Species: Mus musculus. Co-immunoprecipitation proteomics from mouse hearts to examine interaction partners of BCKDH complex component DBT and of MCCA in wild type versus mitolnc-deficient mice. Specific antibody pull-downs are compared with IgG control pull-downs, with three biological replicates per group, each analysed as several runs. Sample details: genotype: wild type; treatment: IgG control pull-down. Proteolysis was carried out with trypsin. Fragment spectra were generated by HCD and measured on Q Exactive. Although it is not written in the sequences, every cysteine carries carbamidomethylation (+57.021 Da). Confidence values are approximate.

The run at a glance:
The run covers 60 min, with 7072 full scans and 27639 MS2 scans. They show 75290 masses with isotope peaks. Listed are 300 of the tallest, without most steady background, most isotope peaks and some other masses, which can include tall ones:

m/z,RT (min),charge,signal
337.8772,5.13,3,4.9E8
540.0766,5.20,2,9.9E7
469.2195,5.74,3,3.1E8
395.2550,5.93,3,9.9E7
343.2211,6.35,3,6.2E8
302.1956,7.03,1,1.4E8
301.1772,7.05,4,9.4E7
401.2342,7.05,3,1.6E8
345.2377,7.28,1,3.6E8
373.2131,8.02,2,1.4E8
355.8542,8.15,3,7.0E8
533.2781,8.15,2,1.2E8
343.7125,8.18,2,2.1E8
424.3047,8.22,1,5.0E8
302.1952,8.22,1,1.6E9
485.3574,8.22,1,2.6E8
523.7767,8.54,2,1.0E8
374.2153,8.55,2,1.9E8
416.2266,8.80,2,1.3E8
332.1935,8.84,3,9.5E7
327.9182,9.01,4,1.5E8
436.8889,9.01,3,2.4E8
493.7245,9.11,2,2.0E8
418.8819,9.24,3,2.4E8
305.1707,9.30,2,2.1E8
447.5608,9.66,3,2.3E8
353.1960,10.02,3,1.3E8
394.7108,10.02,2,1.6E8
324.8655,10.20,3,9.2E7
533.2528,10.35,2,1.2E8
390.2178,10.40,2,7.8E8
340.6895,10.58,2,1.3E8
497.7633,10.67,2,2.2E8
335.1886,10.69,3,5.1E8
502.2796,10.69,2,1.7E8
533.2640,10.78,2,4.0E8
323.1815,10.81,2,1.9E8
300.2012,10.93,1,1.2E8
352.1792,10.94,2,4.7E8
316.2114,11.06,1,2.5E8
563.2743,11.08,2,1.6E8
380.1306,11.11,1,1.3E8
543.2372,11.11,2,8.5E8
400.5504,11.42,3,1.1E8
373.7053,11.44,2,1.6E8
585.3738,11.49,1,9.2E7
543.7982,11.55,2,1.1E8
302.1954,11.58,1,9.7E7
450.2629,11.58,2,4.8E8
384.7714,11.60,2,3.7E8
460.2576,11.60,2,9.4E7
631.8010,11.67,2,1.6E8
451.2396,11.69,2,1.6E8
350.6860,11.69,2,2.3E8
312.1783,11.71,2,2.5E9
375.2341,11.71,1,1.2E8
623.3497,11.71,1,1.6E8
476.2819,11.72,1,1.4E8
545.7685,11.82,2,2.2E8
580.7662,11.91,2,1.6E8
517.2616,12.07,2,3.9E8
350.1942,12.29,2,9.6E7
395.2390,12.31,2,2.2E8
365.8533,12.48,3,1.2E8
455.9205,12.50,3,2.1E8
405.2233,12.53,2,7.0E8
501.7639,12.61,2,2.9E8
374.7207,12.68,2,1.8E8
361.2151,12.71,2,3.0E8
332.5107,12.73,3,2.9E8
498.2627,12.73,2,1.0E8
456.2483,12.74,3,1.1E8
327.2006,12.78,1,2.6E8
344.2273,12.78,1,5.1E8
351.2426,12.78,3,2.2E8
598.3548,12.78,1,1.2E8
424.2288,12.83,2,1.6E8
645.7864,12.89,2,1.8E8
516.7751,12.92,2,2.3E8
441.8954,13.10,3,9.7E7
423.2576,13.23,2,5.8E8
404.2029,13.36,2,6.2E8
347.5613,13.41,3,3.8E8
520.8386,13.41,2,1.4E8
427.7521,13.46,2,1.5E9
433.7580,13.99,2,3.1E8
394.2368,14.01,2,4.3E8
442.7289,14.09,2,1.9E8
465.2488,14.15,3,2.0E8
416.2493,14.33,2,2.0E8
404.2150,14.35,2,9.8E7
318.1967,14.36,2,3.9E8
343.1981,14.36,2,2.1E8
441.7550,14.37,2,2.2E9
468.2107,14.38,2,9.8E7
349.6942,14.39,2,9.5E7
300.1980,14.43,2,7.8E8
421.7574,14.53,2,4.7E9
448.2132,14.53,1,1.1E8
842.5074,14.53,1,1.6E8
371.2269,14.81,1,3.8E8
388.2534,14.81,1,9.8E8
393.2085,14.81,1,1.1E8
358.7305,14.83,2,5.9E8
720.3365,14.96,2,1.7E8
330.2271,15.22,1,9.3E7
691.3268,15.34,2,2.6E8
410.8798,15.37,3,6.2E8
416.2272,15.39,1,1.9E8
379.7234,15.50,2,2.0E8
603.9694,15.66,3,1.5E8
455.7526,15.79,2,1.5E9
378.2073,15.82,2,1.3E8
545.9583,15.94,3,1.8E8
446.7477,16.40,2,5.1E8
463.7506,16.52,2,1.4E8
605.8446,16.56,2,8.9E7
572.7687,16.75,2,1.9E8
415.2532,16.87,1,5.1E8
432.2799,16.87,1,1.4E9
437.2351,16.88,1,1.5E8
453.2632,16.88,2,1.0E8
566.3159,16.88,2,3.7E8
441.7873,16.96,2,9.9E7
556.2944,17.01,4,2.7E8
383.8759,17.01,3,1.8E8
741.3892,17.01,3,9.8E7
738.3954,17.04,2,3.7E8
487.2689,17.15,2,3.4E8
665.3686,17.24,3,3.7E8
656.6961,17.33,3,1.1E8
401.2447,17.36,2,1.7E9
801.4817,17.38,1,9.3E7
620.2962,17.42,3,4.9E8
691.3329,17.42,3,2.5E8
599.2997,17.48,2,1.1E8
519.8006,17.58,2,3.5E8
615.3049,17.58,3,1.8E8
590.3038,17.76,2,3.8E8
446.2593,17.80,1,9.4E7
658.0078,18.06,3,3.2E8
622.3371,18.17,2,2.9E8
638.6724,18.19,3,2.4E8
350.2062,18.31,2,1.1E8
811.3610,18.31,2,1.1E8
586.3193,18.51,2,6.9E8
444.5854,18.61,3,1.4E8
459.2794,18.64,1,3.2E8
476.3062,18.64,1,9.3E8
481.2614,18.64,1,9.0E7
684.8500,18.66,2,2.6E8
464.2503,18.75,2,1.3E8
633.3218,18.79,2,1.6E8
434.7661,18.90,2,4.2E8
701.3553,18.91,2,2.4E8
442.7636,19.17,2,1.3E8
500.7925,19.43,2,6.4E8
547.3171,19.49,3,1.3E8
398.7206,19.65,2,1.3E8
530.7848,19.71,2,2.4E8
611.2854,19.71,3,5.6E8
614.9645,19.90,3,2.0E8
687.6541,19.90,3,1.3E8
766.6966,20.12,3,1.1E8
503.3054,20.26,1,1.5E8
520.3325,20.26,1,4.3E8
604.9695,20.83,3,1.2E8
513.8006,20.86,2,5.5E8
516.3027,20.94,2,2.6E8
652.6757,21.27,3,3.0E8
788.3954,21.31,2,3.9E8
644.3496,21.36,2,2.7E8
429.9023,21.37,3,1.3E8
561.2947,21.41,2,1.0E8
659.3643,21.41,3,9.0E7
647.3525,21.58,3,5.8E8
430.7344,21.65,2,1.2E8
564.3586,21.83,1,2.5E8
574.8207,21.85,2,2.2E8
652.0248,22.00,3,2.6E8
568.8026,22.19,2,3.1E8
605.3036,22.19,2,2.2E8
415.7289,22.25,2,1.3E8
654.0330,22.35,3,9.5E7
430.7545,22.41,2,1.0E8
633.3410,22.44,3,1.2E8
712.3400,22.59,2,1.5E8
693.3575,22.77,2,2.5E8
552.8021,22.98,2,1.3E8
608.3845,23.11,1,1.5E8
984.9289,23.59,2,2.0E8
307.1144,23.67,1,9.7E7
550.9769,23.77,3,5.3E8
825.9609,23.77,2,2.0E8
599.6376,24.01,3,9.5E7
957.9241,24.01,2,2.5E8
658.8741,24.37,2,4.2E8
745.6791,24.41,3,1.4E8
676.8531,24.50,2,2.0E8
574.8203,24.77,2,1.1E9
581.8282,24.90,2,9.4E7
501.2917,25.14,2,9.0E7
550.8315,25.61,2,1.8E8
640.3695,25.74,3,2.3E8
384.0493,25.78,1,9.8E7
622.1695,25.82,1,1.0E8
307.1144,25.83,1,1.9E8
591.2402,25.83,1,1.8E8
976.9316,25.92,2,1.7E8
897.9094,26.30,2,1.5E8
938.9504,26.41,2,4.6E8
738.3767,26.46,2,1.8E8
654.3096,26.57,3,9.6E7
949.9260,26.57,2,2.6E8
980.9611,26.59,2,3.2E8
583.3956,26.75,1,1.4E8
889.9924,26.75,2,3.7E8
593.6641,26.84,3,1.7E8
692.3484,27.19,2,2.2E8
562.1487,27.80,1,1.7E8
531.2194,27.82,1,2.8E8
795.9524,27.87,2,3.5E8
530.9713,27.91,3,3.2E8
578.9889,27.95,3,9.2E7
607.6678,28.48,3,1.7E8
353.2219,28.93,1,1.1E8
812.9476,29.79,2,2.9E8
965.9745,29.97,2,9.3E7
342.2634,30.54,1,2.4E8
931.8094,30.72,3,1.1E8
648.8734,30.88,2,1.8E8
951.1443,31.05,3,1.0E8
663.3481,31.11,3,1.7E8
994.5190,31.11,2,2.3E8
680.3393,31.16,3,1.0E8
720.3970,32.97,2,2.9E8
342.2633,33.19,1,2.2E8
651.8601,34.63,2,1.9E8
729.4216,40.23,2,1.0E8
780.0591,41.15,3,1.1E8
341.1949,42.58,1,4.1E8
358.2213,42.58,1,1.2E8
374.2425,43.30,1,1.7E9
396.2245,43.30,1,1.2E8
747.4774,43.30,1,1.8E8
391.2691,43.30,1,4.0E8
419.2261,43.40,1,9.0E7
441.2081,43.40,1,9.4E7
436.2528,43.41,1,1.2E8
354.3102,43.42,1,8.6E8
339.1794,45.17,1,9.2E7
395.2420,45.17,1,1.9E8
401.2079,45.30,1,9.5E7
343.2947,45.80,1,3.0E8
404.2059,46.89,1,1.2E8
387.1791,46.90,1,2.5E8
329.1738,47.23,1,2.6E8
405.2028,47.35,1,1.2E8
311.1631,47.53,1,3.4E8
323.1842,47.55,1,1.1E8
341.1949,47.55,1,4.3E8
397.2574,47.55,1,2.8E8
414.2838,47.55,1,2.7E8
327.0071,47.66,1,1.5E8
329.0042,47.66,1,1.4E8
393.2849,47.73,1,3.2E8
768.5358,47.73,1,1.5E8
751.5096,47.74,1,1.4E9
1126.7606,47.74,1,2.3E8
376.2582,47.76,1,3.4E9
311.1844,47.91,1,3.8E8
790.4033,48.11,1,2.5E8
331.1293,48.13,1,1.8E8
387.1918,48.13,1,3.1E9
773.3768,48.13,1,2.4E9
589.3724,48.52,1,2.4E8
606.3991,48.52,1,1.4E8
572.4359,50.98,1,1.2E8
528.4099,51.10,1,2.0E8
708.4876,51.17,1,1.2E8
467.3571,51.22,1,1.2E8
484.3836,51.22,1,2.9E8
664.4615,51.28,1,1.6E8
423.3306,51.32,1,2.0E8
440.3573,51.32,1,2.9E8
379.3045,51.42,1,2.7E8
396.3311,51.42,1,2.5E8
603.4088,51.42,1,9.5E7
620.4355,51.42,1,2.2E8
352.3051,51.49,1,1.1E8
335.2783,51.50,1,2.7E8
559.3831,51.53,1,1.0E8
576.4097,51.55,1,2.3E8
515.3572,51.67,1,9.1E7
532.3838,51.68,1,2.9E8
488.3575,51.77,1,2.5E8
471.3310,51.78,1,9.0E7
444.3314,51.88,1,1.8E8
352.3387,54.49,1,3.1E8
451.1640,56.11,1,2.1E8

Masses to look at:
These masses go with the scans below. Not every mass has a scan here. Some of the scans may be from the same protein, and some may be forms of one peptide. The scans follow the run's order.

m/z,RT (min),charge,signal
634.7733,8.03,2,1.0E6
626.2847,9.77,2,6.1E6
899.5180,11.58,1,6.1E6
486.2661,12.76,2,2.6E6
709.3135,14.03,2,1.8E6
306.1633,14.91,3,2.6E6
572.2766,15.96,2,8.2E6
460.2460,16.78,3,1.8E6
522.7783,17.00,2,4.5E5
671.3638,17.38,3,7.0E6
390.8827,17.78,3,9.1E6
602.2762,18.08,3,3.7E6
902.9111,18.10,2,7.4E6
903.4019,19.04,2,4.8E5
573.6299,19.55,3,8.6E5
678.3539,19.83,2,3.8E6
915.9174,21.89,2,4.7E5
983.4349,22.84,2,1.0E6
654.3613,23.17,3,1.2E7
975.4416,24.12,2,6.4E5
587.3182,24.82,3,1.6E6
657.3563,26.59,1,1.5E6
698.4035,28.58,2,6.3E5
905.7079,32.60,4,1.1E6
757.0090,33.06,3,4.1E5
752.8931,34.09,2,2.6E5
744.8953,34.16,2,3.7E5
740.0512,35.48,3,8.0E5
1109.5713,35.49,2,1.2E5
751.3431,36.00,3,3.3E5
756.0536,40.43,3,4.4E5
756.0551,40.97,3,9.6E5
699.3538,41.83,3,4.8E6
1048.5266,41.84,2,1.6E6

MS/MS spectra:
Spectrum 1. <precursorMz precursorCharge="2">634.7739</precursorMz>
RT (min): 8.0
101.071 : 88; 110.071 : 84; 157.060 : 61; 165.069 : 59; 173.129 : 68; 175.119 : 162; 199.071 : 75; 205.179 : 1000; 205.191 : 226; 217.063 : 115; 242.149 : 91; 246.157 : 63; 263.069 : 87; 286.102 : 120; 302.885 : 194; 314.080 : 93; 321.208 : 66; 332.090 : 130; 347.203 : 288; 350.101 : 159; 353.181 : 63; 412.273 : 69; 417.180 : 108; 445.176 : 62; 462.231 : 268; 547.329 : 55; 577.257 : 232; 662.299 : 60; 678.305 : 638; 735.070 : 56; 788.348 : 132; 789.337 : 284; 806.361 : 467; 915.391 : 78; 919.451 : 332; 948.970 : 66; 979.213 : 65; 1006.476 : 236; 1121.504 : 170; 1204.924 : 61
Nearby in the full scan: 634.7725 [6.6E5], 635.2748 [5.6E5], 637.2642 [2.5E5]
Identified fragments: 678.305 y6+ | 806.361 y7+ | 919.451 y8+ | 347.203 y3+ | 789.337 y7-NH3+ | 462.231 y4+ | 1006.476 y9+ | 577.257 y5+ | 1121.504 y10+ | 175.119 y1+ | 350.101 b3+ | 788.348 y7-H2O+ | 332.090 b3-H2O+ | 286.102 b3-CH4SO+ | 242.149 LQ internal | 101.071 imm(Q) | 263.069 b2+ | 199.071 b2-CH4SO+ | 246.157 y2+ | 445.176 b4-H2O+
Ranking:
  M(ox)N(deam)SLQTDDTAR (high, 99%)
Protein: Ig heavy chain V region MOPC 141 (P01819)

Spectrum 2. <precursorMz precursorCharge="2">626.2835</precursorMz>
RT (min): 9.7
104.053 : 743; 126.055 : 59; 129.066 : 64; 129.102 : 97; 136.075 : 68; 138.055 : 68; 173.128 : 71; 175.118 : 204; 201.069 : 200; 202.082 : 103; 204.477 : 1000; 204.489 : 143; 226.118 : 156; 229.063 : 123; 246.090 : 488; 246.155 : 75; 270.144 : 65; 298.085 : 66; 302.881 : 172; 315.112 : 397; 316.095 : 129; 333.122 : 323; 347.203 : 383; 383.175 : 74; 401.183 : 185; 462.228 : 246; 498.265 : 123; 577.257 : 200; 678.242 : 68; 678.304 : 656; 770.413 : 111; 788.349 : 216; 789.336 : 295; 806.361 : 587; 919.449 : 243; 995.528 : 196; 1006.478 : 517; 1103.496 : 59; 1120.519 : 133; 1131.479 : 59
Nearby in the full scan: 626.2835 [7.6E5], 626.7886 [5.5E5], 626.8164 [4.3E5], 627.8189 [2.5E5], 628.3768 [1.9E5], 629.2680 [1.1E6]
Relative to scan 1, this peptide measures about 16.98 Da lighter. The peaks in common include scan 1's y2+, y3+, y4+, y5+, y6+, y7+, y8+ and y9+. Shifted by that mass: that scan's b2+ to 246.090, b3+ to 333.122.
Identified fragments: 104.053 imm(M) | 678.304 y6+ | 806.361 y7+ | 1006.478 y9+ | 246.090 b2+ | 315.112 b3-H2O+ | 347.203 y3+ | 333.122 b3+ | 789.336 y7-NH3+ | 462.228 y4+ | 919.449 y8+ | 788.349 y7-H2O+ | 175.118 y1+ | 577.257 y5+ | 1120.519 y10+ | 316.095 b3-NH3+ | 229.063 b2-NH3+ | 202.082 NS internal | 246.155 y2+ | 1103.496 y10-NH3+
Ranking:
  MNSLQTDDTAR (high, 99%)
Protein: Ig heavy chain V region MOPC 141 (P01819)

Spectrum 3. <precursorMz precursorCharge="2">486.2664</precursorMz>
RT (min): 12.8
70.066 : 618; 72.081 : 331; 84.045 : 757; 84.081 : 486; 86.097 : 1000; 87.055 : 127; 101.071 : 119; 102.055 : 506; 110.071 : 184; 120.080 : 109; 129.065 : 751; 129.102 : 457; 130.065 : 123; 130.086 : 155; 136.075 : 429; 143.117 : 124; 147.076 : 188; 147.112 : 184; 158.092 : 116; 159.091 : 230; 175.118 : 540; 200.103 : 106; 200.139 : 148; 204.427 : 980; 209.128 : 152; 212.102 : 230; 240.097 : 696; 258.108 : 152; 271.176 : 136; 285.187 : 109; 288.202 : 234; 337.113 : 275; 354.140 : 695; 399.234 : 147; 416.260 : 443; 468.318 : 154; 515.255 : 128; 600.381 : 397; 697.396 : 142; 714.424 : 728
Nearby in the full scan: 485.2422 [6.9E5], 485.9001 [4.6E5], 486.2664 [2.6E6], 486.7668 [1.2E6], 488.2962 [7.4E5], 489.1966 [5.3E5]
Identified fragments: 86.097 imm(L/I) | 84.045 imm(E-H2O) | 714.424 y6+ | 240.097 b2-H2O+ | 354.140 b3-H2O+ | 175.118 y1+ | 102.055 a1+ | 416.260 y3+ | 600.381 y5+ | 288.202 y2+ | 258.108 b2+ | 399.234 y3-NH3+ | 697.396 y6-NH3+ | 271.176 y2-NH3+ | 87.055 imm(N) | 101.071 imm(Q) | 158.092 y1-NH3+ | 200.103 AQ internal
Ranking:
  EQNLAQLR (high, 99%)
Protein: Medium-chain acyl-CoA ligase ACSF2, mitochondrial (Acsf2, Q8VCW8)

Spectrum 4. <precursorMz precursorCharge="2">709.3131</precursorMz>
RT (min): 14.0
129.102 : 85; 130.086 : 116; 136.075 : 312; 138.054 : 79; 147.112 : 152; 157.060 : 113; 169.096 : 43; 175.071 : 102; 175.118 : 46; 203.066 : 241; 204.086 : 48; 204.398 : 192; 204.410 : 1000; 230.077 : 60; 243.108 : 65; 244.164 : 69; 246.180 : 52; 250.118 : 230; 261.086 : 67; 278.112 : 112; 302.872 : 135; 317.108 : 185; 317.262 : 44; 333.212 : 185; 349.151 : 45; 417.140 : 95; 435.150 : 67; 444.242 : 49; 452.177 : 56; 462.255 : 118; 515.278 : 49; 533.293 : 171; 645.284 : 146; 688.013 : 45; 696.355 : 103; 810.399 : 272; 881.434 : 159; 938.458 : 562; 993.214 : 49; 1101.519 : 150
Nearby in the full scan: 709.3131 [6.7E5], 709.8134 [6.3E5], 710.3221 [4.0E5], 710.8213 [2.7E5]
Identified fragments: 938.458 y9+ | 136.075 imm(Y) | 810.399 y7+ | 203.066 b2+ | 250.118 NY-CO internal | 333.212 y3+ | 317.108 b3+ | 533.293 y5+ | 881.434 y8+ | 147.112 y1+ | 1101.519 y10+ | 462.255 y4+ | 130.086 y1-NH3+ | 278.112 NY internal | 696.355 y6+ | 175.071 a2+ | 129.102 y1-H2O+ | 243.108 GAN internal | 230.077 DN internal | 246.180 y2+ | 444.242 y4-H2O+ | 515.278 y5-H2O+ | 349.151 ANY internal
Ranking:
  SDNYGANYAESVK (high, 99%)
Protein: Immunoglobulin heavy variable 13-2 (Ighv13-2, A0A0A6YWN3)

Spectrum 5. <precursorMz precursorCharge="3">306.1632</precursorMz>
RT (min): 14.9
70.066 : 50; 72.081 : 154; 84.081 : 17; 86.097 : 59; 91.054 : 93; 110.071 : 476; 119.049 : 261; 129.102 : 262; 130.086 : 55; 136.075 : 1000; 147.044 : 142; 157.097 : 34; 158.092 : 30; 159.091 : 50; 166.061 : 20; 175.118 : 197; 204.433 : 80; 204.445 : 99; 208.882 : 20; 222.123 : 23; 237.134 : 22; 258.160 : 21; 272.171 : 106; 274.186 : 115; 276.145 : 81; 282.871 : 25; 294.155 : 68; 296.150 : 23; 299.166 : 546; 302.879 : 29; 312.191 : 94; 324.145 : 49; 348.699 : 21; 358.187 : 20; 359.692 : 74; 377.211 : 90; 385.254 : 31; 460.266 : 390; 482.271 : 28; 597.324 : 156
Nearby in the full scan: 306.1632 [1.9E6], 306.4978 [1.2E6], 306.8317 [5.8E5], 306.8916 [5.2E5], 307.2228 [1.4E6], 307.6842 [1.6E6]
Identified fragments: 136.075 imm(Y) | 299.166 y4++ | 110.071 imm(H) | 460.266 y3+ | 129.102 GV-CO internal | 175.118 y1+ | 597.324 y4+ | 72.081 imm(V) | 274.186 y2+ | 377.211 y6++ | 294.155 GVH internal | 159.091 imm(W) | 324.145 HW internal | 157.097 GV internal | 158.092 y1-NH3+ | 296.150 HW-CO internal | 222.123 y3-NH3++ | 237.134 VH internal | 348.699 y5++
Ranking:
  YGVHWVR (high, 99%)
Protein: Igh protein (Igh, Q5U472)

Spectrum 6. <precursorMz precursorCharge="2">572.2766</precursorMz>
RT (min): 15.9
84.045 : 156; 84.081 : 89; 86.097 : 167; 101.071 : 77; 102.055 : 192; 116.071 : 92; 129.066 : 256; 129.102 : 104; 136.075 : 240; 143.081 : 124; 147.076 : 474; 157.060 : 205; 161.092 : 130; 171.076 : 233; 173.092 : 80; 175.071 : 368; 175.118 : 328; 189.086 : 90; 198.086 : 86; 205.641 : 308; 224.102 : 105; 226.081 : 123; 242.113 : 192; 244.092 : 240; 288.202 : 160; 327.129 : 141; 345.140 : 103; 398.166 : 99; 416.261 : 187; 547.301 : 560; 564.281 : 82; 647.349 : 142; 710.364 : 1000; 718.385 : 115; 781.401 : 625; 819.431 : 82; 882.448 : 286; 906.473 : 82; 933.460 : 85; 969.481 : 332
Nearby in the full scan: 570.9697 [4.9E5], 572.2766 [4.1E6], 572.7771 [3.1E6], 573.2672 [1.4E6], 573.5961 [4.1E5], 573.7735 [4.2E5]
Identified fragments: 710.364 y5+ | 781.401 y6+ | 547.301 y4+ | 147.076 a2+ | 175.071 b2+ | 969.481 y8+ | 175.118 y1+ | 882.448 y7+ | 136.075 imm(Y) | 244.092 b3-H2O+ | 171.076 ST-H2O internal | 157.060 b2-H2O+ | 416.261 y3+ | 86.097 imm(L/I) | 288.202 y2+ | 84.045 imm(Q-NH3) | 161.092 ST-CO internal | 345.140 b4-H2O+ | 189.086 ST internal | 173.092 TA internal | 101.071 imm(Q)
Ranking:
  SSSTAYMQLR (high, 99%)
Protein: Igh protein (Igh, Q569W9)

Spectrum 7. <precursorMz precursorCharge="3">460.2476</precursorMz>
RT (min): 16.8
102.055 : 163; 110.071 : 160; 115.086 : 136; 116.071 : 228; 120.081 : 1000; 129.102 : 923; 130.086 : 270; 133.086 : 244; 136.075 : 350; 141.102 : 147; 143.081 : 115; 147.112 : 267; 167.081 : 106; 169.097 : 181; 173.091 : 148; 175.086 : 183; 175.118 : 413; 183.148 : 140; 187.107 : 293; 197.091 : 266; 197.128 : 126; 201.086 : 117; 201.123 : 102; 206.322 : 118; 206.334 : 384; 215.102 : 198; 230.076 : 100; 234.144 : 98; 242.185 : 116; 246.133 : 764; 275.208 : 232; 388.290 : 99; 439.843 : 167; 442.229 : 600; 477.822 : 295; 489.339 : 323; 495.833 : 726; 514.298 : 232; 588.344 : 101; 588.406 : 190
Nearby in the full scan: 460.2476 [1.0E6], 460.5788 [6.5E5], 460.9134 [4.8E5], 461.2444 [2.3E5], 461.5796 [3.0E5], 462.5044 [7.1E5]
Identified fragments: 120.081 imm(F) | 129.102 y1-H2O+ | 489.339 y4+ | 187.107 a2+ | 130.086 y1-NH3+ | 147.112 y1+ | 197.091 b2-H2O+ | 275.208 y2+ | 215.102 b2+ | 588.406 y5+ | 102.055 imm(E) | 388.290 y3+
Ranking:
  (+26)-TSAENDFVTIKK (medium, 80%)
  something else (very low, 20%)
Protein: Keratin, type II cytoskeletal 2 epidermal (Krt2, Q3TTY5) (or a close relative), a common contaminant, if the peptide is right

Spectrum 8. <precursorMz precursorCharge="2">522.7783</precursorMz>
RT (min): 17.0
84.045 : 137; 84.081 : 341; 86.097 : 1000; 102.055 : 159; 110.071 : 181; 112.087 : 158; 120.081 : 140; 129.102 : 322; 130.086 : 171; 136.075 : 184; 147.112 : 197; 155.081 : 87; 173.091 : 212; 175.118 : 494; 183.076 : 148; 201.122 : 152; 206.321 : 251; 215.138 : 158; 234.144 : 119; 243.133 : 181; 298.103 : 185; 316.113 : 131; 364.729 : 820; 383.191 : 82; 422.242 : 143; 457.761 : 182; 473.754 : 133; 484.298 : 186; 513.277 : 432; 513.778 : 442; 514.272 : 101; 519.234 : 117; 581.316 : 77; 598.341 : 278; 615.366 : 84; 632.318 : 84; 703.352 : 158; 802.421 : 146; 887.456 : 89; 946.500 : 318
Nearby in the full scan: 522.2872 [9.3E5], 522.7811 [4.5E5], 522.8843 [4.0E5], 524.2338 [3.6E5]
Identified fragments: 86.097 imm(L/I) | 175.118 y1+ | 243.133 b2+ | 102.055 imm(E) | 112.087 imm(R-NH3) | 703.352 y6+ | 215.138 a2+ | 802.421 y7+ | 84.045 imm(E-H2O) | 519.234 y4+ | 632.318 y5+
Ranking:
  LEVALSCPR (high, 99%)
Protein: Fas-activated serine/threonine kinase (Fastk, Q9JIX9)

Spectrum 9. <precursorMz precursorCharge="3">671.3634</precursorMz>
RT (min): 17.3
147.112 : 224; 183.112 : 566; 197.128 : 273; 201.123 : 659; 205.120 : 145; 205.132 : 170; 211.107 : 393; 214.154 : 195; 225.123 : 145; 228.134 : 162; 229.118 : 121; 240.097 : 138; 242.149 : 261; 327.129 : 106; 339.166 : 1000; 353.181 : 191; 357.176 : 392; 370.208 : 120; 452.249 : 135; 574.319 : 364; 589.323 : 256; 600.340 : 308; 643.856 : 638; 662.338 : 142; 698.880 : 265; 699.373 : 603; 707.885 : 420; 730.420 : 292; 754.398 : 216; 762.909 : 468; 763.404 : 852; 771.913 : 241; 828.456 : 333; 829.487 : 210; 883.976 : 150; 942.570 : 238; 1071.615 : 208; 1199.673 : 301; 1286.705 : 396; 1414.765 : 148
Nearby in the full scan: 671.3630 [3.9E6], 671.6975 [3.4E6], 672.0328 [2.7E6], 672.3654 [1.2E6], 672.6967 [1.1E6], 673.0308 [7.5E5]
Identified fragments: 339.166 b3-H2O+ | 763.404 y15-NH3++ | 201.123 a2+ | 643.856 y13++ | 699.373 y14-NH3++ | 762.909 y15-H2O++ | 707.885 y14++ | 1286.705 y13+ | 211.107 b2-H2O+ | 357.176 b3+ | 574.319 y6+ | 828.456 y16++ | 600.340 y12++ | 1199.673 y12+ | 730.420 y7+ | 698.880 y14-H2O++ | 242.149 QL internal | 771.913 y15++ | 942.570 y9+ | 147.112 y1+ | 829.487 y8+ | 1071.615 y10+ | 214.154 QL-CO internal | 228.134 VQ internal | 883.976 y17-NH3++ | 1414.765 y14+ | 452.249 b4-H2O+ | 229.118 b2+ | 370.208 QLQ internal
Ranking:
  EVQLQQSGAELVRPGSSVK (high, 99%)
Protein: Igh protein (Igh, Q569W9)

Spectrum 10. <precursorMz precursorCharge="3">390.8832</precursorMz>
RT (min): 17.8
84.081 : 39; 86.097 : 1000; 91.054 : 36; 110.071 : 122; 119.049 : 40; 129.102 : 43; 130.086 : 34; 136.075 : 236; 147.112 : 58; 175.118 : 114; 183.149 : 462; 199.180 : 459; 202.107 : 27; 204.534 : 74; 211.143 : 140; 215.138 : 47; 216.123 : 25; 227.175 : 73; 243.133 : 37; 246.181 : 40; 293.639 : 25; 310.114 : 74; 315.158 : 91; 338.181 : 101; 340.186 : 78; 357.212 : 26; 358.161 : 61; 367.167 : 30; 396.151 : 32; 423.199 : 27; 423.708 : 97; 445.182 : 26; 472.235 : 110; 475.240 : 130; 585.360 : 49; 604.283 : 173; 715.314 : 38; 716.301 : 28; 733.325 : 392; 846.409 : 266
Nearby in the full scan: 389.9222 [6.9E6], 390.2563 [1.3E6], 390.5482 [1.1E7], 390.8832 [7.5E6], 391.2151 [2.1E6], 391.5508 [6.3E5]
Identified fragments: 86.097 imm(L/I) | 199.180 a2+ | 604.283 y4+ | 475.240 y3+ | 175.118 y1+ | 340.186 b6-NH3++ | 227.175 b2+ | 293.639 y4-H2O++
Ranking:
  ILRPSEWNR (low, 45%)
  something else (low, 55%)
Protein: CREB3 regulatory factor (Crebrf, Q8CDG5), if the peptide is right

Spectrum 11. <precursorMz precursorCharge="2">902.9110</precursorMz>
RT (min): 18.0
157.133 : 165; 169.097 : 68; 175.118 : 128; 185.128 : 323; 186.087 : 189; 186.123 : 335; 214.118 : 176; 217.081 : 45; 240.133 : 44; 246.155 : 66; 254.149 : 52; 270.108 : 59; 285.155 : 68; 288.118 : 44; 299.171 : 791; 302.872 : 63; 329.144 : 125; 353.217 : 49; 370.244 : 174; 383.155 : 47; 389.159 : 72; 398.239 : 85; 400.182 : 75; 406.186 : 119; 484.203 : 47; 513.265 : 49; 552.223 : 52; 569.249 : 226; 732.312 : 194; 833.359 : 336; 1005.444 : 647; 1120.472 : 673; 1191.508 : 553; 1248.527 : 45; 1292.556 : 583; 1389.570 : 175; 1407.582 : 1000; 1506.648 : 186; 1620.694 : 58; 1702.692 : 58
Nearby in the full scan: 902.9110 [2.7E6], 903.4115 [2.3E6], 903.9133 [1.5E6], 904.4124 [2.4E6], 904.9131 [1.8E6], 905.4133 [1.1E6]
Identified fragments: 1407.582 y12+ | 299.171 b3+ | 1120.472 y9+ | 1005.444 y8+ | 1292.556 y11+ | 1191.508 y10+ | 833.359 y6+ | 186.123 NV-CO internal | 185.128 b2+ | 569.249 y4+ | 732.312 y5+ | 186.087 AN internal | 1506.648 y13+ | 214.118 NV internal | 1389.570 y12-H2O+ | 370.244 a4+ | 157.133 a2+ | 175.118 y1+ | 329.144 NVD internal | 406.186 y3+ | 398.239 b4+ | 400.182 ANVD internal | 389.159 y3-NH3+ | 285.155 ANV internal | 246.155 y2+ | 270.108 DTA-H2O internal | 1620.694 y14+ | 552.223 y4-NH3+ | 513.265 b5+ | 217.081 DT internal | 288.118 DTA internal
Ranking:
  IANVDTADTATYYCAR (high, 99%)
Protein: Immunoglobulin heavy variable 8-8 (Ighv8-8, A0A0A6YXQ0)

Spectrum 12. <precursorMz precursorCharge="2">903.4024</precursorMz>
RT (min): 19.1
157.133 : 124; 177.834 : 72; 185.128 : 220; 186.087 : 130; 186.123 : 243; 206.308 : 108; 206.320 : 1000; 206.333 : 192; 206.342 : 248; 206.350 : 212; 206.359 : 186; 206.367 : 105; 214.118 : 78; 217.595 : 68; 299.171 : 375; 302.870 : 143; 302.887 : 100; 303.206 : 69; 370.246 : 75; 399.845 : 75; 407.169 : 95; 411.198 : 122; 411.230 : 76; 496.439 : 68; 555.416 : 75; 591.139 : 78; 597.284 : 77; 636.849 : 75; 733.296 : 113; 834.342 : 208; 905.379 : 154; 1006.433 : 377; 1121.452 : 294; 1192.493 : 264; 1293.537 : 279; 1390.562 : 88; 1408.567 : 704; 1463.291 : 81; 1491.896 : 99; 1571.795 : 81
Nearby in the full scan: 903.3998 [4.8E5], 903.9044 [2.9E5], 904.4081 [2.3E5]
Identified fragments: -
Ranking: no reliable match

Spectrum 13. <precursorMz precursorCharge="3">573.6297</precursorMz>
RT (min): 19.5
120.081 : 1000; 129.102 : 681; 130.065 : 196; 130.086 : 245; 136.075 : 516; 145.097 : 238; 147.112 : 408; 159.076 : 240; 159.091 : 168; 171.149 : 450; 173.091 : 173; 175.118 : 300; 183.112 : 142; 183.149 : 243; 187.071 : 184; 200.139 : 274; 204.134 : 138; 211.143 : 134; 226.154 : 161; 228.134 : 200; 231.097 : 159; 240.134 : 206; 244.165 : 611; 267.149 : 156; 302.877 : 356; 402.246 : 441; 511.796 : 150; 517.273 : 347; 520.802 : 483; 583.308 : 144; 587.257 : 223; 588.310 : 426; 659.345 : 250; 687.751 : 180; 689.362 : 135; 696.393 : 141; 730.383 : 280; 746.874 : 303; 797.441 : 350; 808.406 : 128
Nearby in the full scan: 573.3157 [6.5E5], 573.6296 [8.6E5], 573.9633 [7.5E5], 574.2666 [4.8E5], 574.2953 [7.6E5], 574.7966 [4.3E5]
Identified fragments: 402.246 y4+ | 588.310 y6+ | 517.273 y5+ | 175.118 y1+ | 730.383 y8+ | 659.345 y7+ | 145.097 a2+ | 228.134 GIG internal | 173.091 b2+ | 696.393 b7-H2O+
Ranking:
  TATEIVVQM(ox)AAAN(deam)GIGR (fairly high, 90%)
Protein: Phosphoglucomutase-like protein 5 (Pgm5, Q8BZF8)

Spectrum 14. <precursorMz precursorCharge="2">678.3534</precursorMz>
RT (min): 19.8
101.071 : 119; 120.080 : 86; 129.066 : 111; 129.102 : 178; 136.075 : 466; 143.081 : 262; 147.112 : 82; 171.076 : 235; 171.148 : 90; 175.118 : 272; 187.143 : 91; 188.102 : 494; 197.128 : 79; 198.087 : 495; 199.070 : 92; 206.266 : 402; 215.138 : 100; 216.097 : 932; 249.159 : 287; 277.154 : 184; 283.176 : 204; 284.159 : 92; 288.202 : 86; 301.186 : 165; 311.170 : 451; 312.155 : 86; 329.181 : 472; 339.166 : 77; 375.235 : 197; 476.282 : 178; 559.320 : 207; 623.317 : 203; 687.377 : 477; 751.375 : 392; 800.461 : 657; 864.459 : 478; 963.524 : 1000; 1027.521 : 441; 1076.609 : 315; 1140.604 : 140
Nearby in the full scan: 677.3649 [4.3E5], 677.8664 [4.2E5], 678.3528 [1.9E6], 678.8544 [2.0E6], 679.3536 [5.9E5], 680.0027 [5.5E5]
Identified fragments: -
Ranking: unidentified

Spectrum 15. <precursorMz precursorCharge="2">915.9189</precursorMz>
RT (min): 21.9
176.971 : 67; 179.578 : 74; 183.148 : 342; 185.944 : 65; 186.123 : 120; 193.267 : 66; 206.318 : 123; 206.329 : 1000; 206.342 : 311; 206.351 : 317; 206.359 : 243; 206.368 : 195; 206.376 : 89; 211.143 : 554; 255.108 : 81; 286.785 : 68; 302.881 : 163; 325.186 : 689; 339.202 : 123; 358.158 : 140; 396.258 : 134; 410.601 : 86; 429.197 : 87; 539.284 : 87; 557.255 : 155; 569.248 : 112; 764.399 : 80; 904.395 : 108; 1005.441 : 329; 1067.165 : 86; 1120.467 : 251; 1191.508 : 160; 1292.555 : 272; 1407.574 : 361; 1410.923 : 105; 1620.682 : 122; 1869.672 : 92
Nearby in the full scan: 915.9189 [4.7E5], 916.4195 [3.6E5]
Compared with scan 11, this peptide measures about 26.02 Da heavier. Recurring here: that scan's y4+, y8+, y9+, y10+, y11+, y12+ and y14+. Shifted by that mass: that scan's b2+ to 211.143, b3+ to 325.186, b5+ to 539.284.
Identified fragments: 325.186 b3+ | 211.143 b2+ | 1407.574 y12+ | 183.148 a2+ | 1005.441 y8+ | 1292.555 y11+ | 1120.467 y9+ | 1191.508 y10+ | 1620.682 y14+ | 569.248 y4+ | 904.395 y7+ | 539.284 b5+
Ranking:
  (+26)-IANVDTADTATYYCAR (fairly high, 85%)
  something else (very low, 15%)
Protein: Immunoglobulin heavy variable 8-8 (Ighv8-8, A0A0A6YXQ0)

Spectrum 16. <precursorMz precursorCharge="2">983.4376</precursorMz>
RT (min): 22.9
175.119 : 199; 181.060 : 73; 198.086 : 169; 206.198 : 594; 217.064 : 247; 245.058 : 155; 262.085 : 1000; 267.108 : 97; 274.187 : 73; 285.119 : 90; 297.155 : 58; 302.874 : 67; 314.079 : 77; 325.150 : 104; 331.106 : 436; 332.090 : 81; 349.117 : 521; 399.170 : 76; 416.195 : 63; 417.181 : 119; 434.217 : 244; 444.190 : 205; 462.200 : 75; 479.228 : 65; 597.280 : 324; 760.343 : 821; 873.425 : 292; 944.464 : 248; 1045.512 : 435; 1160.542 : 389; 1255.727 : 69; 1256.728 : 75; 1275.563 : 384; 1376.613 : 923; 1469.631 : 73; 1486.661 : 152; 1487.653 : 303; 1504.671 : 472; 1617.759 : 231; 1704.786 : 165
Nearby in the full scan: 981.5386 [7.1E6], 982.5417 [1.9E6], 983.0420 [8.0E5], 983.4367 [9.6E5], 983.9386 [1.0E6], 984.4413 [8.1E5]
Identified fragments: -
Ranking: no confident match

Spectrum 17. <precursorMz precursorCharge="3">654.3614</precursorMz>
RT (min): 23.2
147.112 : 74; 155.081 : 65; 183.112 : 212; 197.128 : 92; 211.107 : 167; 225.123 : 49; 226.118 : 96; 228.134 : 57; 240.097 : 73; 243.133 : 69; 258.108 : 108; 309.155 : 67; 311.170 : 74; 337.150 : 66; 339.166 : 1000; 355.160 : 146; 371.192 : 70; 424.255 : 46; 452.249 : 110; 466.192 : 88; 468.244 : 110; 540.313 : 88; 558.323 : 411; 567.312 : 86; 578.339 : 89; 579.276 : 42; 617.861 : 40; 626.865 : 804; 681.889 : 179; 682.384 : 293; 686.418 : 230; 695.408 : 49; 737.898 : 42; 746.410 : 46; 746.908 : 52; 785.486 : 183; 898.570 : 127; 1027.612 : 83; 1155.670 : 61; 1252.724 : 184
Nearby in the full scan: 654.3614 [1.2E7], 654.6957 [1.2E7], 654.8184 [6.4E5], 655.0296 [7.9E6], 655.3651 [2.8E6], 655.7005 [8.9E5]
Identified fragments: -
Ranking: no confident match

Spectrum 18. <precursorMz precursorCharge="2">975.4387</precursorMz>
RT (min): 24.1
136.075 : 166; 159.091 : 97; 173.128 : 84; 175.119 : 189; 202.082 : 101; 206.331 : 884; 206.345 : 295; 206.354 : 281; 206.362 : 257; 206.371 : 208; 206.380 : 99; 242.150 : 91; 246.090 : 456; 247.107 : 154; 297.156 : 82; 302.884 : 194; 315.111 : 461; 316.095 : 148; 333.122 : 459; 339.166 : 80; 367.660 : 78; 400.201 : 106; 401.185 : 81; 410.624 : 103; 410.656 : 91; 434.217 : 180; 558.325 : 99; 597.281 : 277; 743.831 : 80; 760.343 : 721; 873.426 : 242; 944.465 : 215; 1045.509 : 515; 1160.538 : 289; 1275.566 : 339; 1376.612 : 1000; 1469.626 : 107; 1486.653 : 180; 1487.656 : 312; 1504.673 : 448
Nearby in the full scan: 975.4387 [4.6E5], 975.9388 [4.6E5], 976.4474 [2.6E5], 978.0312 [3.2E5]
Identified fragments: -
Ranking: unassigned

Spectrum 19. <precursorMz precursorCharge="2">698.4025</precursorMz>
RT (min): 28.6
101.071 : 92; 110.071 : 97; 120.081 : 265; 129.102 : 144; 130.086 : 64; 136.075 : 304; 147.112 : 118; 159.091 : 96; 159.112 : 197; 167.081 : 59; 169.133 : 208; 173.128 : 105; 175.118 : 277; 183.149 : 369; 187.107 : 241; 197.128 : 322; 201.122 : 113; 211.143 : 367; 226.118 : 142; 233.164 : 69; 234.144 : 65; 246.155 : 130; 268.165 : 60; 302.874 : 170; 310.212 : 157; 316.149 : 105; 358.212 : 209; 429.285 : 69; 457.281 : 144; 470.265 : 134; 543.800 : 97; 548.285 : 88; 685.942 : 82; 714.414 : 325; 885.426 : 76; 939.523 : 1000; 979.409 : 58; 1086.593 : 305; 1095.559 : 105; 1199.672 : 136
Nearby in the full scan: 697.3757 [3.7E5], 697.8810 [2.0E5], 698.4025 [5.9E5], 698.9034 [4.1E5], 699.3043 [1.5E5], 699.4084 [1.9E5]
Identified fragments: 939.523 y8+ | 183.149 PI-CO internal | 211.143 PI internal | 714.414 y6+ | 197.128 b2+ | 1086.593 y9+ | 175.118 y1+ | 120.081 imm(F) | 358.212 PIF internal | 169.133 a2+ | 310.212 b3+ | 457.281 b4+ | 226.118 PQ internal | 1199.672 y10+ | 470.265 y8++ | 543.800 y9++ | 101.071 imm(Q) | 429.285 a4+
Ranking:
  VPIFPQPLITDR (fairly high, 90%)
Protein: Fas-activated serine/threonine kinase (Fastk, Q9JIX9)

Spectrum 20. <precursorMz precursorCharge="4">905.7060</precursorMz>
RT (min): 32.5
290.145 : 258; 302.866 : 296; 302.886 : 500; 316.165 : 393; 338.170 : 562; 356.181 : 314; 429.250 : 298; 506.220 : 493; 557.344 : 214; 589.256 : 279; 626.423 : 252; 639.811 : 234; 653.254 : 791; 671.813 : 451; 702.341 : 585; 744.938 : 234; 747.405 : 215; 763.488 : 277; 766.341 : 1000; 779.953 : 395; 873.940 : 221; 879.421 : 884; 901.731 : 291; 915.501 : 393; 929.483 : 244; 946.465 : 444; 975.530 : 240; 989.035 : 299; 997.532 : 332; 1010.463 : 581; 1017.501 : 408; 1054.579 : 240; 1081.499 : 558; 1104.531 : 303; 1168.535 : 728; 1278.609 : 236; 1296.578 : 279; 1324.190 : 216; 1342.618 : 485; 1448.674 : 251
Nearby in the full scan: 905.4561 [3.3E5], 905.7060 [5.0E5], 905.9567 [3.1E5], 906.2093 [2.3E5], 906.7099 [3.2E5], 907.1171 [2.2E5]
Identified fragments: 766.341 y6+ | 879.421 y7+ | 653.254 y5+ | 1168.535 y10+ | 702.341 y6-CH4SO+ | 1010.463 y8+ | 1081.499 y9+ | 506.220 y4+ | 946.465 y8-CH4SO+ | 1017.501 y9-CH4SO+ | 779.953 b15++ | 316.165 PAF internal | 915.501 b18-H2O++ | 1104.531 y10-CH4SO+ | 989.035 b19-H2O++ | 429.250 PAFI internal | 589.256 y5-CH4SO+ | 1296.578 y12+ | 290.145 y2+ | 1448.674 y14-CH4SO+ | 1054.579 b20++ | 557.344 b5+
Ranking:
  LKPAFIKPYGTVTAAN(deam)SSFLTDGASAMLIM(ox)SEDR (low, 50%)
  LKPAFIKPYGTVTAANSSFLTDGASAMLIM(ox)SEDR with an M+1 precursor (very low, 25%)
  something else (very low, 25%)
The 1 Da shift has two readings: isotope or deamidation.
Protein: Trifunctional enzyme subunit beta, mitochondrial (Hadhb, Q99JY0), if the peptide is right

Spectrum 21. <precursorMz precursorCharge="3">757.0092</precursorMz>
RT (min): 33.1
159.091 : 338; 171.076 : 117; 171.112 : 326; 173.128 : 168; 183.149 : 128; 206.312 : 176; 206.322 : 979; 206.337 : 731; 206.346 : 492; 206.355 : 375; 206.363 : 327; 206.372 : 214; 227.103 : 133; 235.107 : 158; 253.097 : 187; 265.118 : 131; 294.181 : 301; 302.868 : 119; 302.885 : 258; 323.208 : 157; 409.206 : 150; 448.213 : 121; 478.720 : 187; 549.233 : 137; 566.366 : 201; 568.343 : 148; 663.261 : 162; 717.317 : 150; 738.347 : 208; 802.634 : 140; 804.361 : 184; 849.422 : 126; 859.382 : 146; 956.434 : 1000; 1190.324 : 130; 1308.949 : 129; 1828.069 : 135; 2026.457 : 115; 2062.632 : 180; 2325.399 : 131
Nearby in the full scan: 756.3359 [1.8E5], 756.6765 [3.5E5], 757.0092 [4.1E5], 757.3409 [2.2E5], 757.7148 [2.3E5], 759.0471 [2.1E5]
Identified fragments: 956.434 y8+ | 159.091 imm(W) | 294.181 y2+ | 478.720 y8++ | 663.261 PTYADD internal | 409.206 y3+ | 859.382 y7+
Ranking:
  WM(ox)GWINTYSGVPTYADDFK with an M+2 precursor (medium, 75%)
  W(ox)MGWINTYSGVPTYADDFK with an M+2 precursor (very low, 5%)
  WMGW(ox)INTYSGVPTYADDFK with an M+2 precursor (very low, 5%)
Positional isomers that this scan does not fully resolve.
Protein: Immunoglobulin heavy variable V9-3 (Ighv9-3, A0A0B4J1J5)

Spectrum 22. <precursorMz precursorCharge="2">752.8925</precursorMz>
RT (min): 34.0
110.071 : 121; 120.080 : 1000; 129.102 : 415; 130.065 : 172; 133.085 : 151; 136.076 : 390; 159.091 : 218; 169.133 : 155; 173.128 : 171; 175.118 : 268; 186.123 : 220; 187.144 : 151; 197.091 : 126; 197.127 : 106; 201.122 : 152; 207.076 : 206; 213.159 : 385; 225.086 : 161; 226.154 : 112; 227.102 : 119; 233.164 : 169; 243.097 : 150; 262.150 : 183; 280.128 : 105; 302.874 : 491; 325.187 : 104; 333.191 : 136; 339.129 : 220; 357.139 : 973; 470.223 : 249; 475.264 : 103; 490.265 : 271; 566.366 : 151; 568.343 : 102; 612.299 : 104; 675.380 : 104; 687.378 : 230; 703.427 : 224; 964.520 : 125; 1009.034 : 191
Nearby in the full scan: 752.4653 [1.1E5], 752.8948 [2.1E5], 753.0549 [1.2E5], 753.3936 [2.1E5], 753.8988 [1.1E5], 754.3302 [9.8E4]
Identified fragments: 120.080 imm(F) | 357.139 b3+ | 490.265 y4+ | 470.223 b4+ | 339.129 b3-H2O+ | 225.086 b2-H2O+ | 243.097 b2+ | 333.191 FGK internal | 964.520 y9+ | 280.128 y2+ | 325.187 PIN internal | 612.299 b6+ | 675.380 y6+
Ranking:
  (ac)-EANLAAAFGKPINF (fairly high, 90%)
Protein: Dihydrolipoyl dehydrogenase, mitochondrial (Dld, O08749)

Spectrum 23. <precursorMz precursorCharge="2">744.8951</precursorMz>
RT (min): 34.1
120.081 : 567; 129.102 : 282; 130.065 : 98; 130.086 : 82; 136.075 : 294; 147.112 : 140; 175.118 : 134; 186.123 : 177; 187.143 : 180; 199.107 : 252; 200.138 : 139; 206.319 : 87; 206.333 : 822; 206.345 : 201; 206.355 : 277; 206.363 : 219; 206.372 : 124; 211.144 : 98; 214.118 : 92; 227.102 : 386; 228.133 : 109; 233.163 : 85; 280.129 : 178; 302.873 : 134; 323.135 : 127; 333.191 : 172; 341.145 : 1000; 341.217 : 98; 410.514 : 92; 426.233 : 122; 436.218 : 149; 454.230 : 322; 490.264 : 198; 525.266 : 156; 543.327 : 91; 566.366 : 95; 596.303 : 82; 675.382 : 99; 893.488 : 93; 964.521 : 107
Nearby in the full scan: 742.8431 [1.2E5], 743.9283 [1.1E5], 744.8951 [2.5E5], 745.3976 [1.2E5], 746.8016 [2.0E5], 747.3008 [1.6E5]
Relative to scan 22, this peptide measures about 15.99 Da lighter. The peaks in common include scan 22's y2+, y4+, y6+ and y9+. Shifted by that mass: that scan's b2+ to 227.102, b3+ to 341.145, b4+ to 454.230, b6+ to 596.303.
Identified fragments: 341.145 b3+ | 120.081 imm(F) | 227.102 b2+ | 454.230 b4+ | 199.107 a2+ | 490.264 y4+ | 280.129 y2+ | 186.123 GK internal | 333.191 FGK internal | 525.266 b5+ | 436.218 b4-H2O+ | 200.138 NL-CO internal | 323.135 b3-H2O+ | 426.233 a4+ | 228.133 NL internal | 964.521 y9+ | 675.382 y6+ | 211.144 PI internal | 893.488 y8+ | 214.118 AAA internal | 596.303 b6+
Ranking:
  (+26)-EANLAAAFGKPINF (fairly high, 90%)
Protein: Dihydrolipoyl dehydrogenase, mitochondrial (Dld, O08749)

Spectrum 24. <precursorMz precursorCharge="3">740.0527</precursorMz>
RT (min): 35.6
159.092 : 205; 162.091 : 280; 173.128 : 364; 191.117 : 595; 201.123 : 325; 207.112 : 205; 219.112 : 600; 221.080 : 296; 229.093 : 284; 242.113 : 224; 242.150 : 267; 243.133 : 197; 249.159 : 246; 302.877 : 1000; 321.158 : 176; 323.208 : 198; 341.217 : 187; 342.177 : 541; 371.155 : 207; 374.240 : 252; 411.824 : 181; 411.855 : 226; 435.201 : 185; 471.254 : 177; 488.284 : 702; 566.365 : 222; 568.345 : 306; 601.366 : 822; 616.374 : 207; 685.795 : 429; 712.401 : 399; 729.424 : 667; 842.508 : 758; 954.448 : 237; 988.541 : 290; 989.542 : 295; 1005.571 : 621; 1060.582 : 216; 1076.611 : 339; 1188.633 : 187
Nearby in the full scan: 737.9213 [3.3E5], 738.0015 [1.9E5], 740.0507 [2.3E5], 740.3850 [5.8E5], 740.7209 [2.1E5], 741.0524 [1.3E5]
Identified fragments: 601.366 y5+ | 842.508 y7+ | 488.284 y4+ | 729.424 y6+ | 1005.571 y8+ | 219.112 b2+ | 191.117 a2+ | 342.177 INN internal | 712.401 y6-NH3+ | 173.128 SL-CO internal | 1076.611 y9+ | 201.123 SL internal | 989.542 y8-NH3+ iso1 | 988.541 y8-NH3+ | 229.093 NN internal | 242.150 LQ internal | 374.240 y3+ | 954.448 b9+ | 243.133 LE internal | 435.201 b4-H2O+ | 471.254 y4-NH3+
Ranking:
  FAFSLETSASTAYLQINNLK (fairly high, 90%)
Protein: Immunoglobulin heavy variable V9-3 (Ighv9-3, A0A0B4J1J5)

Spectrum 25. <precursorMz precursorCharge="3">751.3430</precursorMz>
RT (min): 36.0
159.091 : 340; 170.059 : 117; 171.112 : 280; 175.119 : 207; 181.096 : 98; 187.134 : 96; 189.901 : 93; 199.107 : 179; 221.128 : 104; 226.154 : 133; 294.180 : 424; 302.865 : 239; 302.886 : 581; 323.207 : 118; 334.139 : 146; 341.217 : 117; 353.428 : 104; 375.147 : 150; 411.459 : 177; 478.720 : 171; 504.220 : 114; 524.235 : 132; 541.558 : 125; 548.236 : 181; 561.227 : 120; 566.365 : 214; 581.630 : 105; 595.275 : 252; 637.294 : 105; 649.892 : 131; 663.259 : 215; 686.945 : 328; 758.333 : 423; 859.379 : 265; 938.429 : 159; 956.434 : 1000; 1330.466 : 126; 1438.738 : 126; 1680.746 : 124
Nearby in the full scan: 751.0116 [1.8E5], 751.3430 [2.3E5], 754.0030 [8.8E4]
Identified fragments: 956.434 y8+ | 294.180 y2+ | 758.333 y6+ | 159.091 imm(W) | 171.112 PT-CO internal | 859.379 y7+ | 595.275 y5+ | 663.259 PTYADD internal | 548.236 PTYAD internal | 199.107 PT internal | 478.720 y8++ | 938.429 y8-H2O+ | 375.147 b3+ | 524.235 y4+ | 561.227 b4+ | 181.096 PT-H2O internal
Ranking:
  WMGWINTYSGVPTYADDFK with an M+1 precursor (fairly high, 90%)
Protein: Immunoglobulin heavy variable V9-3 (Ighv9-3, A0A0B4J1J5)

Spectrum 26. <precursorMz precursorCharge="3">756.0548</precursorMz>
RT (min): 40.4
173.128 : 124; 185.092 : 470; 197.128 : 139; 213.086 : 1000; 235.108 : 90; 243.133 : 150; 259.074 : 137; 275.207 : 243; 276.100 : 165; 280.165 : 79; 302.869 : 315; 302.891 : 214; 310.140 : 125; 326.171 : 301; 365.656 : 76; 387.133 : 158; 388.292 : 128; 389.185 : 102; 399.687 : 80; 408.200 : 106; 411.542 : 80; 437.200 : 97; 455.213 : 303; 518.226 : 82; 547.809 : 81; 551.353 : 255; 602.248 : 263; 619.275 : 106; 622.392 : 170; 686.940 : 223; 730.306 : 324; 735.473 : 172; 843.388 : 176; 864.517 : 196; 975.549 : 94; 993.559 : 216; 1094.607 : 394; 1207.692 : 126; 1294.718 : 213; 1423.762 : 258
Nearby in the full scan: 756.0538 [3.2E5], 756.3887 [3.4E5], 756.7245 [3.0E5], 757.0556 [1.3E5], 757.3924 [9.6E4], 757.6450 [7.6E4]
Identified fragments: 213.086 b2+ | 185.092 a2+ | 1094.607 y9+ | 730.306 b6+ | 455.213 b4+ | 326.171 b3+ | 602.248 b5+ | 1423.762 y12+ | 551.353 y4+ | 275.207 y2+ | 993.559 y8+ | 1294.718 y11+ | 864.517 y7+ | 843.388 b7+ | 735.473 y6+ | 622.392 y5+ | 276.100 M(ox)Q internal | 243.133 LE internal | 388.292 y3+ | 1207.692 y10+ | 389.185 M(ox)QI internal | 437.200 b4-H2O+ | 975.549 y8-H2O+ | 235.108 AY internal | 518.226 LEM(ox)Q internal | 547.809 y9++
Ranking:
  (+26)-ADLEM(ox)QIESLTEELAYLKK (fairly high, 90%)
Protein: Keratin, type I cytoskeletal 10 (KRT10, P13645, Homo sapiens) (or a close relative), a common contaminant

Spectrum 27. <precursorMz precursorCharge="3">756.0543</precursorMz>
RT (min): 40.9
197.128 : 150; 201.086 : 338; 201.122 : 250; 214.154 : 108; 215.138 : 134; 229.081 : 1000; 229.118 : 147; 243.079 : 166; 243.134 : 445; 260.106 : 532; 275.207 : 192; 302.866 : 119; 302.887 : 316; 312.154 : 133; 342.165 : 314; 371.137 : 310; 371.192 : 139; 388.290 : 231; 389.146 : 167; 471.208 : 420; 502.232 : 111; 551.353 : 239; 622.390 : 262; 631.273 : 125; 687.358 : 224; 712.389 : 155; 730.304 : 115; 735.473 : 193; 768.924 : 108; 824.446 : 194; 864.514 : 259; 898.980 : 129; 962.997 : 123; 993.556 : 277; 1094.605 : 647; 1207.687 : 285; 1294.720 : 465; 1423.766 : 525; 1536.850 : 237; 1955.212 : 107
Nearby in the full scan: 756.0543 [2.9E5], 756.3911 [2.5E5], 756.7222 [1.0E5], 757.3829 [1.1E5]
Same precursor as scan 26. A modification may sit on another residue here, which would move the fragments between the two sites. The peaks in common include scan 26's y5+, y6+, y7+, y8+, y9+, y10+, y11+ and y12+.
Identified fragments: 229.081 b2+ | 1094.605 y9+ | 260.106 MQ internal | 1423.766 y12+ | 1294.720 y11+ | 243.134 LE internal | 471.208 b4+ | 201.086 a2+ | 342.165 b3+ | 371.137 EMQ-H2O internal | 1207.687 y10+ | 993.556 y8+ | 622.390 y5+ | 864.514 y7+ | 201.122 SL internal | 551.353 y4+ | 1536.850 y13+ | 388.290 y3+ | 824.446 y14-NH3++ | 735.473 y6+ | 275.207 y2+ | 389.146 EMQ internal | 712.389 y12++ | 197.128 LT-H2O internal | 229.118 DL internal | 371.192 QIE internal | 215.138 LT internal | 962.997 y16++ | 730.304 b6+ | 502.232 LEMQ internal | 768.924 y13++
Ranking:
  (ac)-ADLEMQIESLTEELAYLKK (fairly high, 90%)
Protein: Keratin, type I cytoskeletal 10 (KRT10, P13645, Homo sapiens) (or a close relative), a common contaminant

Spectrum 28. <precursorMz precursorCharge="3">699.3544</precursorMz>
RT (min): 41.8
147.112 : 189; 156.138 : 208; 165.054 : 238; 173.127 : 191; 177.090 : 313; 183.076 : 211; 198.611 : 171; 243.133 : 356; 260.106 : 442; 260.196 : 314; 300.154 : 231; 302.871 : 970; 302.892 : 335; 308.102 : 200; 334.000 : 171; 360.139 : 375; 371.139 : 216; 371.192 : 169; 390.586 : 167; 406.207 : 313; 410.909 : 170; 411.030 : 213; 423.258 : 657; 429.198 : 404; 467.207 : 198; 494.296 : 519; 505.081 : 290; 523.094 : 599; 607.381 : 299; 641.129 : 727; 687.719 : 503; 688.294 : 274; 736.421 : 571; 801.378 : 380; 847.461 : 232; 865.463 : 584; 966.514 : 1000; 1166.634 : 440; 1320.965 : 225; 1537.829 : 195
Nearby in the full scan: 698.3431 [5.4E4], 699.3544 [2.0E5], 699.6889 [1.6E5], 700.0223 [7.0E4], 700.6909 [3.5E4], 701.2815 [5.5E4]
Identified fragments: 966.514 y8+ | 423.258 y3+ | 865.463 y7+ | 736.421 y6+ | 494.296 y4+ | 260.106 MQ internal | 1166.634 y10+ | 429.198 b4+ | 801.378 b7+ | 360.139 TEE internal | 243.133 LE internal | 260.196 y2+ | 607.381 y5+ | 688.294 b6+ | 847.461 y7-H2O+ | 300.154 b3+ | 147.112 y1+ | 371.192 QIE internal
Ranking:
  ADLEMQIESLTEELAYLK (high, 99%)
Protein: Keratin, type I cytoskeletal 10 (KRT10, P13645, Homo sapiens) (or a close relative), a common contaminant

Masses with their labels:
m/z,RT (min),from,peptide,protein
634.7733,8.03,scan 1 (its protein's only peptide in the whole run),M(ox)N(deam)SLQTDDTAR,Ig heavy chain V region MOPC 141 (P01819) (rests on one peptide)
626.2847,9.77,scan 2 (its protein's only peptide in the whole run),MNSLQTDDTAR,Ig heavy chain V region MOPC 141 (P01819) (rests on one peptide)
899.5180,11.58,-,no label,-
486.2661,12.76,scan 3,EQNLAQLR,Acsf2
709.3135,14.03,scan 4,SDNYGANYAESVK,Ighv13-2
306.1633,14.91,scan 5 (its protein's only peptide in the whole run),YGVHWVR,Igh (rests on one peptide)
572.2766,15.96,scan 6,SSSTAYMQLR,Igh
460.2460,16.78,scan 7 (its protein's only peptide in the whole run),(+26)-TSAENDFVTIKK (uncertain),"Krt2 (or a close relative), a contaminant, if the peptide is right (rests on one peptide)"
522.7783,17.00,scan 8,LEVALSCPR,Fastk
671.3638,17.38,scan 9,EVQLQQSGAELVRPGSSVK,Igh
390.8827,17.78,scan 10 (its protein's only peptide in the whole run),ILRPSEWNR (only a guess),"Crebrf, if the peptide is right (rests on one peptide)"
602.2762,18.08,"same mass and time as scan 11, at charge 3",IANVDTADTATYYCAR,Ighv8-8
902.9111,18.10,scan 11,IANVDTADTATYYCAR,Ighv8-8
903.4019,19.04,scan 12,no label,-
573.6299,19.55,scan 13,TATEIVVQM(ox)AAAN(deam)GIGR,Pgm5
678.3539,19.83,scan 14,no label,-
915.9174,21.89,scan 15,(+26)-IANVDTADTATYYCAR,Ighv8-8
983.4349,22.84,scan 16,no label,-
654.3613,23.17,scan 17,no label,-
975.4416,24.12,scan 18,no label,-
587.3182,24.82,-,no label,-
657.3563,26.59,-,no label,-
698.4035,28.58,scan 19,VPIFPQPLITDR,Fastk
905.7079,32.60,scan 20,LKPAFIKPYGTVTAAN(deam)SSFLTDGASAMLIM(ox)SEDR (only a guess),"Hadhb, if the peptide is right"
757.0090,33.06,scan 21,WM(ox)GWINTYSGVPTYADDFK with an M+2 precursor (site uncertain),Ighv9-3
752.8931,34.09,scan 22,(ac)-EANLAAAFGKPINF,Dld
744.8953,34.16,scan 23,(+26)-EANLAAAFGKPINF,Dld
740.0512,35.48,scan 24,FAFSLETSASTAYLQINNLK,Ighv9-3
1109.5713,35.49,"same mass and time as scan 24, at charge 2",FAFSLETSASTAYLQINNLK,Ighv9-3
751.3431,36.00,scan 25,WMGWINTYSGVPTYADDFK with an M+1 precursor,Ighv9-3
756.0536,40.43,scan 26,(+26)-ADLEM(ox)QIESLTEELAYLKK,"KRT10 of Homo sapiens (or a close relative), a contaminant"
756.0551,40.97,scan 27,(ac)-ADLEMQIESLTEELAYLKK,"KRT10 of Homo sapiens (or a close relative), a contaminant"
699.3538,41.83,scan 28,ADLEMQIESLTEELAYLK,"KRT10 of Homo sapiens (or a close relative), a contaminant"
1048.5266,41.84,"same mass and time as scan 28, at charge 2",ADLEMQIESLTEELAYLK,"KRT10 of Homo sapiens (or a close relative), a contaminant"

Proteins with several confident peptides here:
- Scans 6 and 9: 2 peptides of Igh protein (Igh, Q569W9). These scans cover residues 20-38 and 94-103 of its 468 residues.
- Scans 8 and 19: 2 peptides of Fas-activated serine/threonine kinase (Fastk, Q9JIX9). These scans cover residues 168-176 and 345-356 of its 511 residues.
- Scans 21, 24 and 25: 2 peptides of Immunoglobulin heavy variable V9-3 (Ighv9-3, A0A0B4J1J5). These scans cover residues 66-84 and 87-106 of its 117 residues.
- Scans 26, 27 and 28: 2 peptides of Keratin, type I cytoskeletal 10 (KRT10, P13645, Homo sapiens), a common contaminant. These scans cover residues 267-285 of its 584 residues.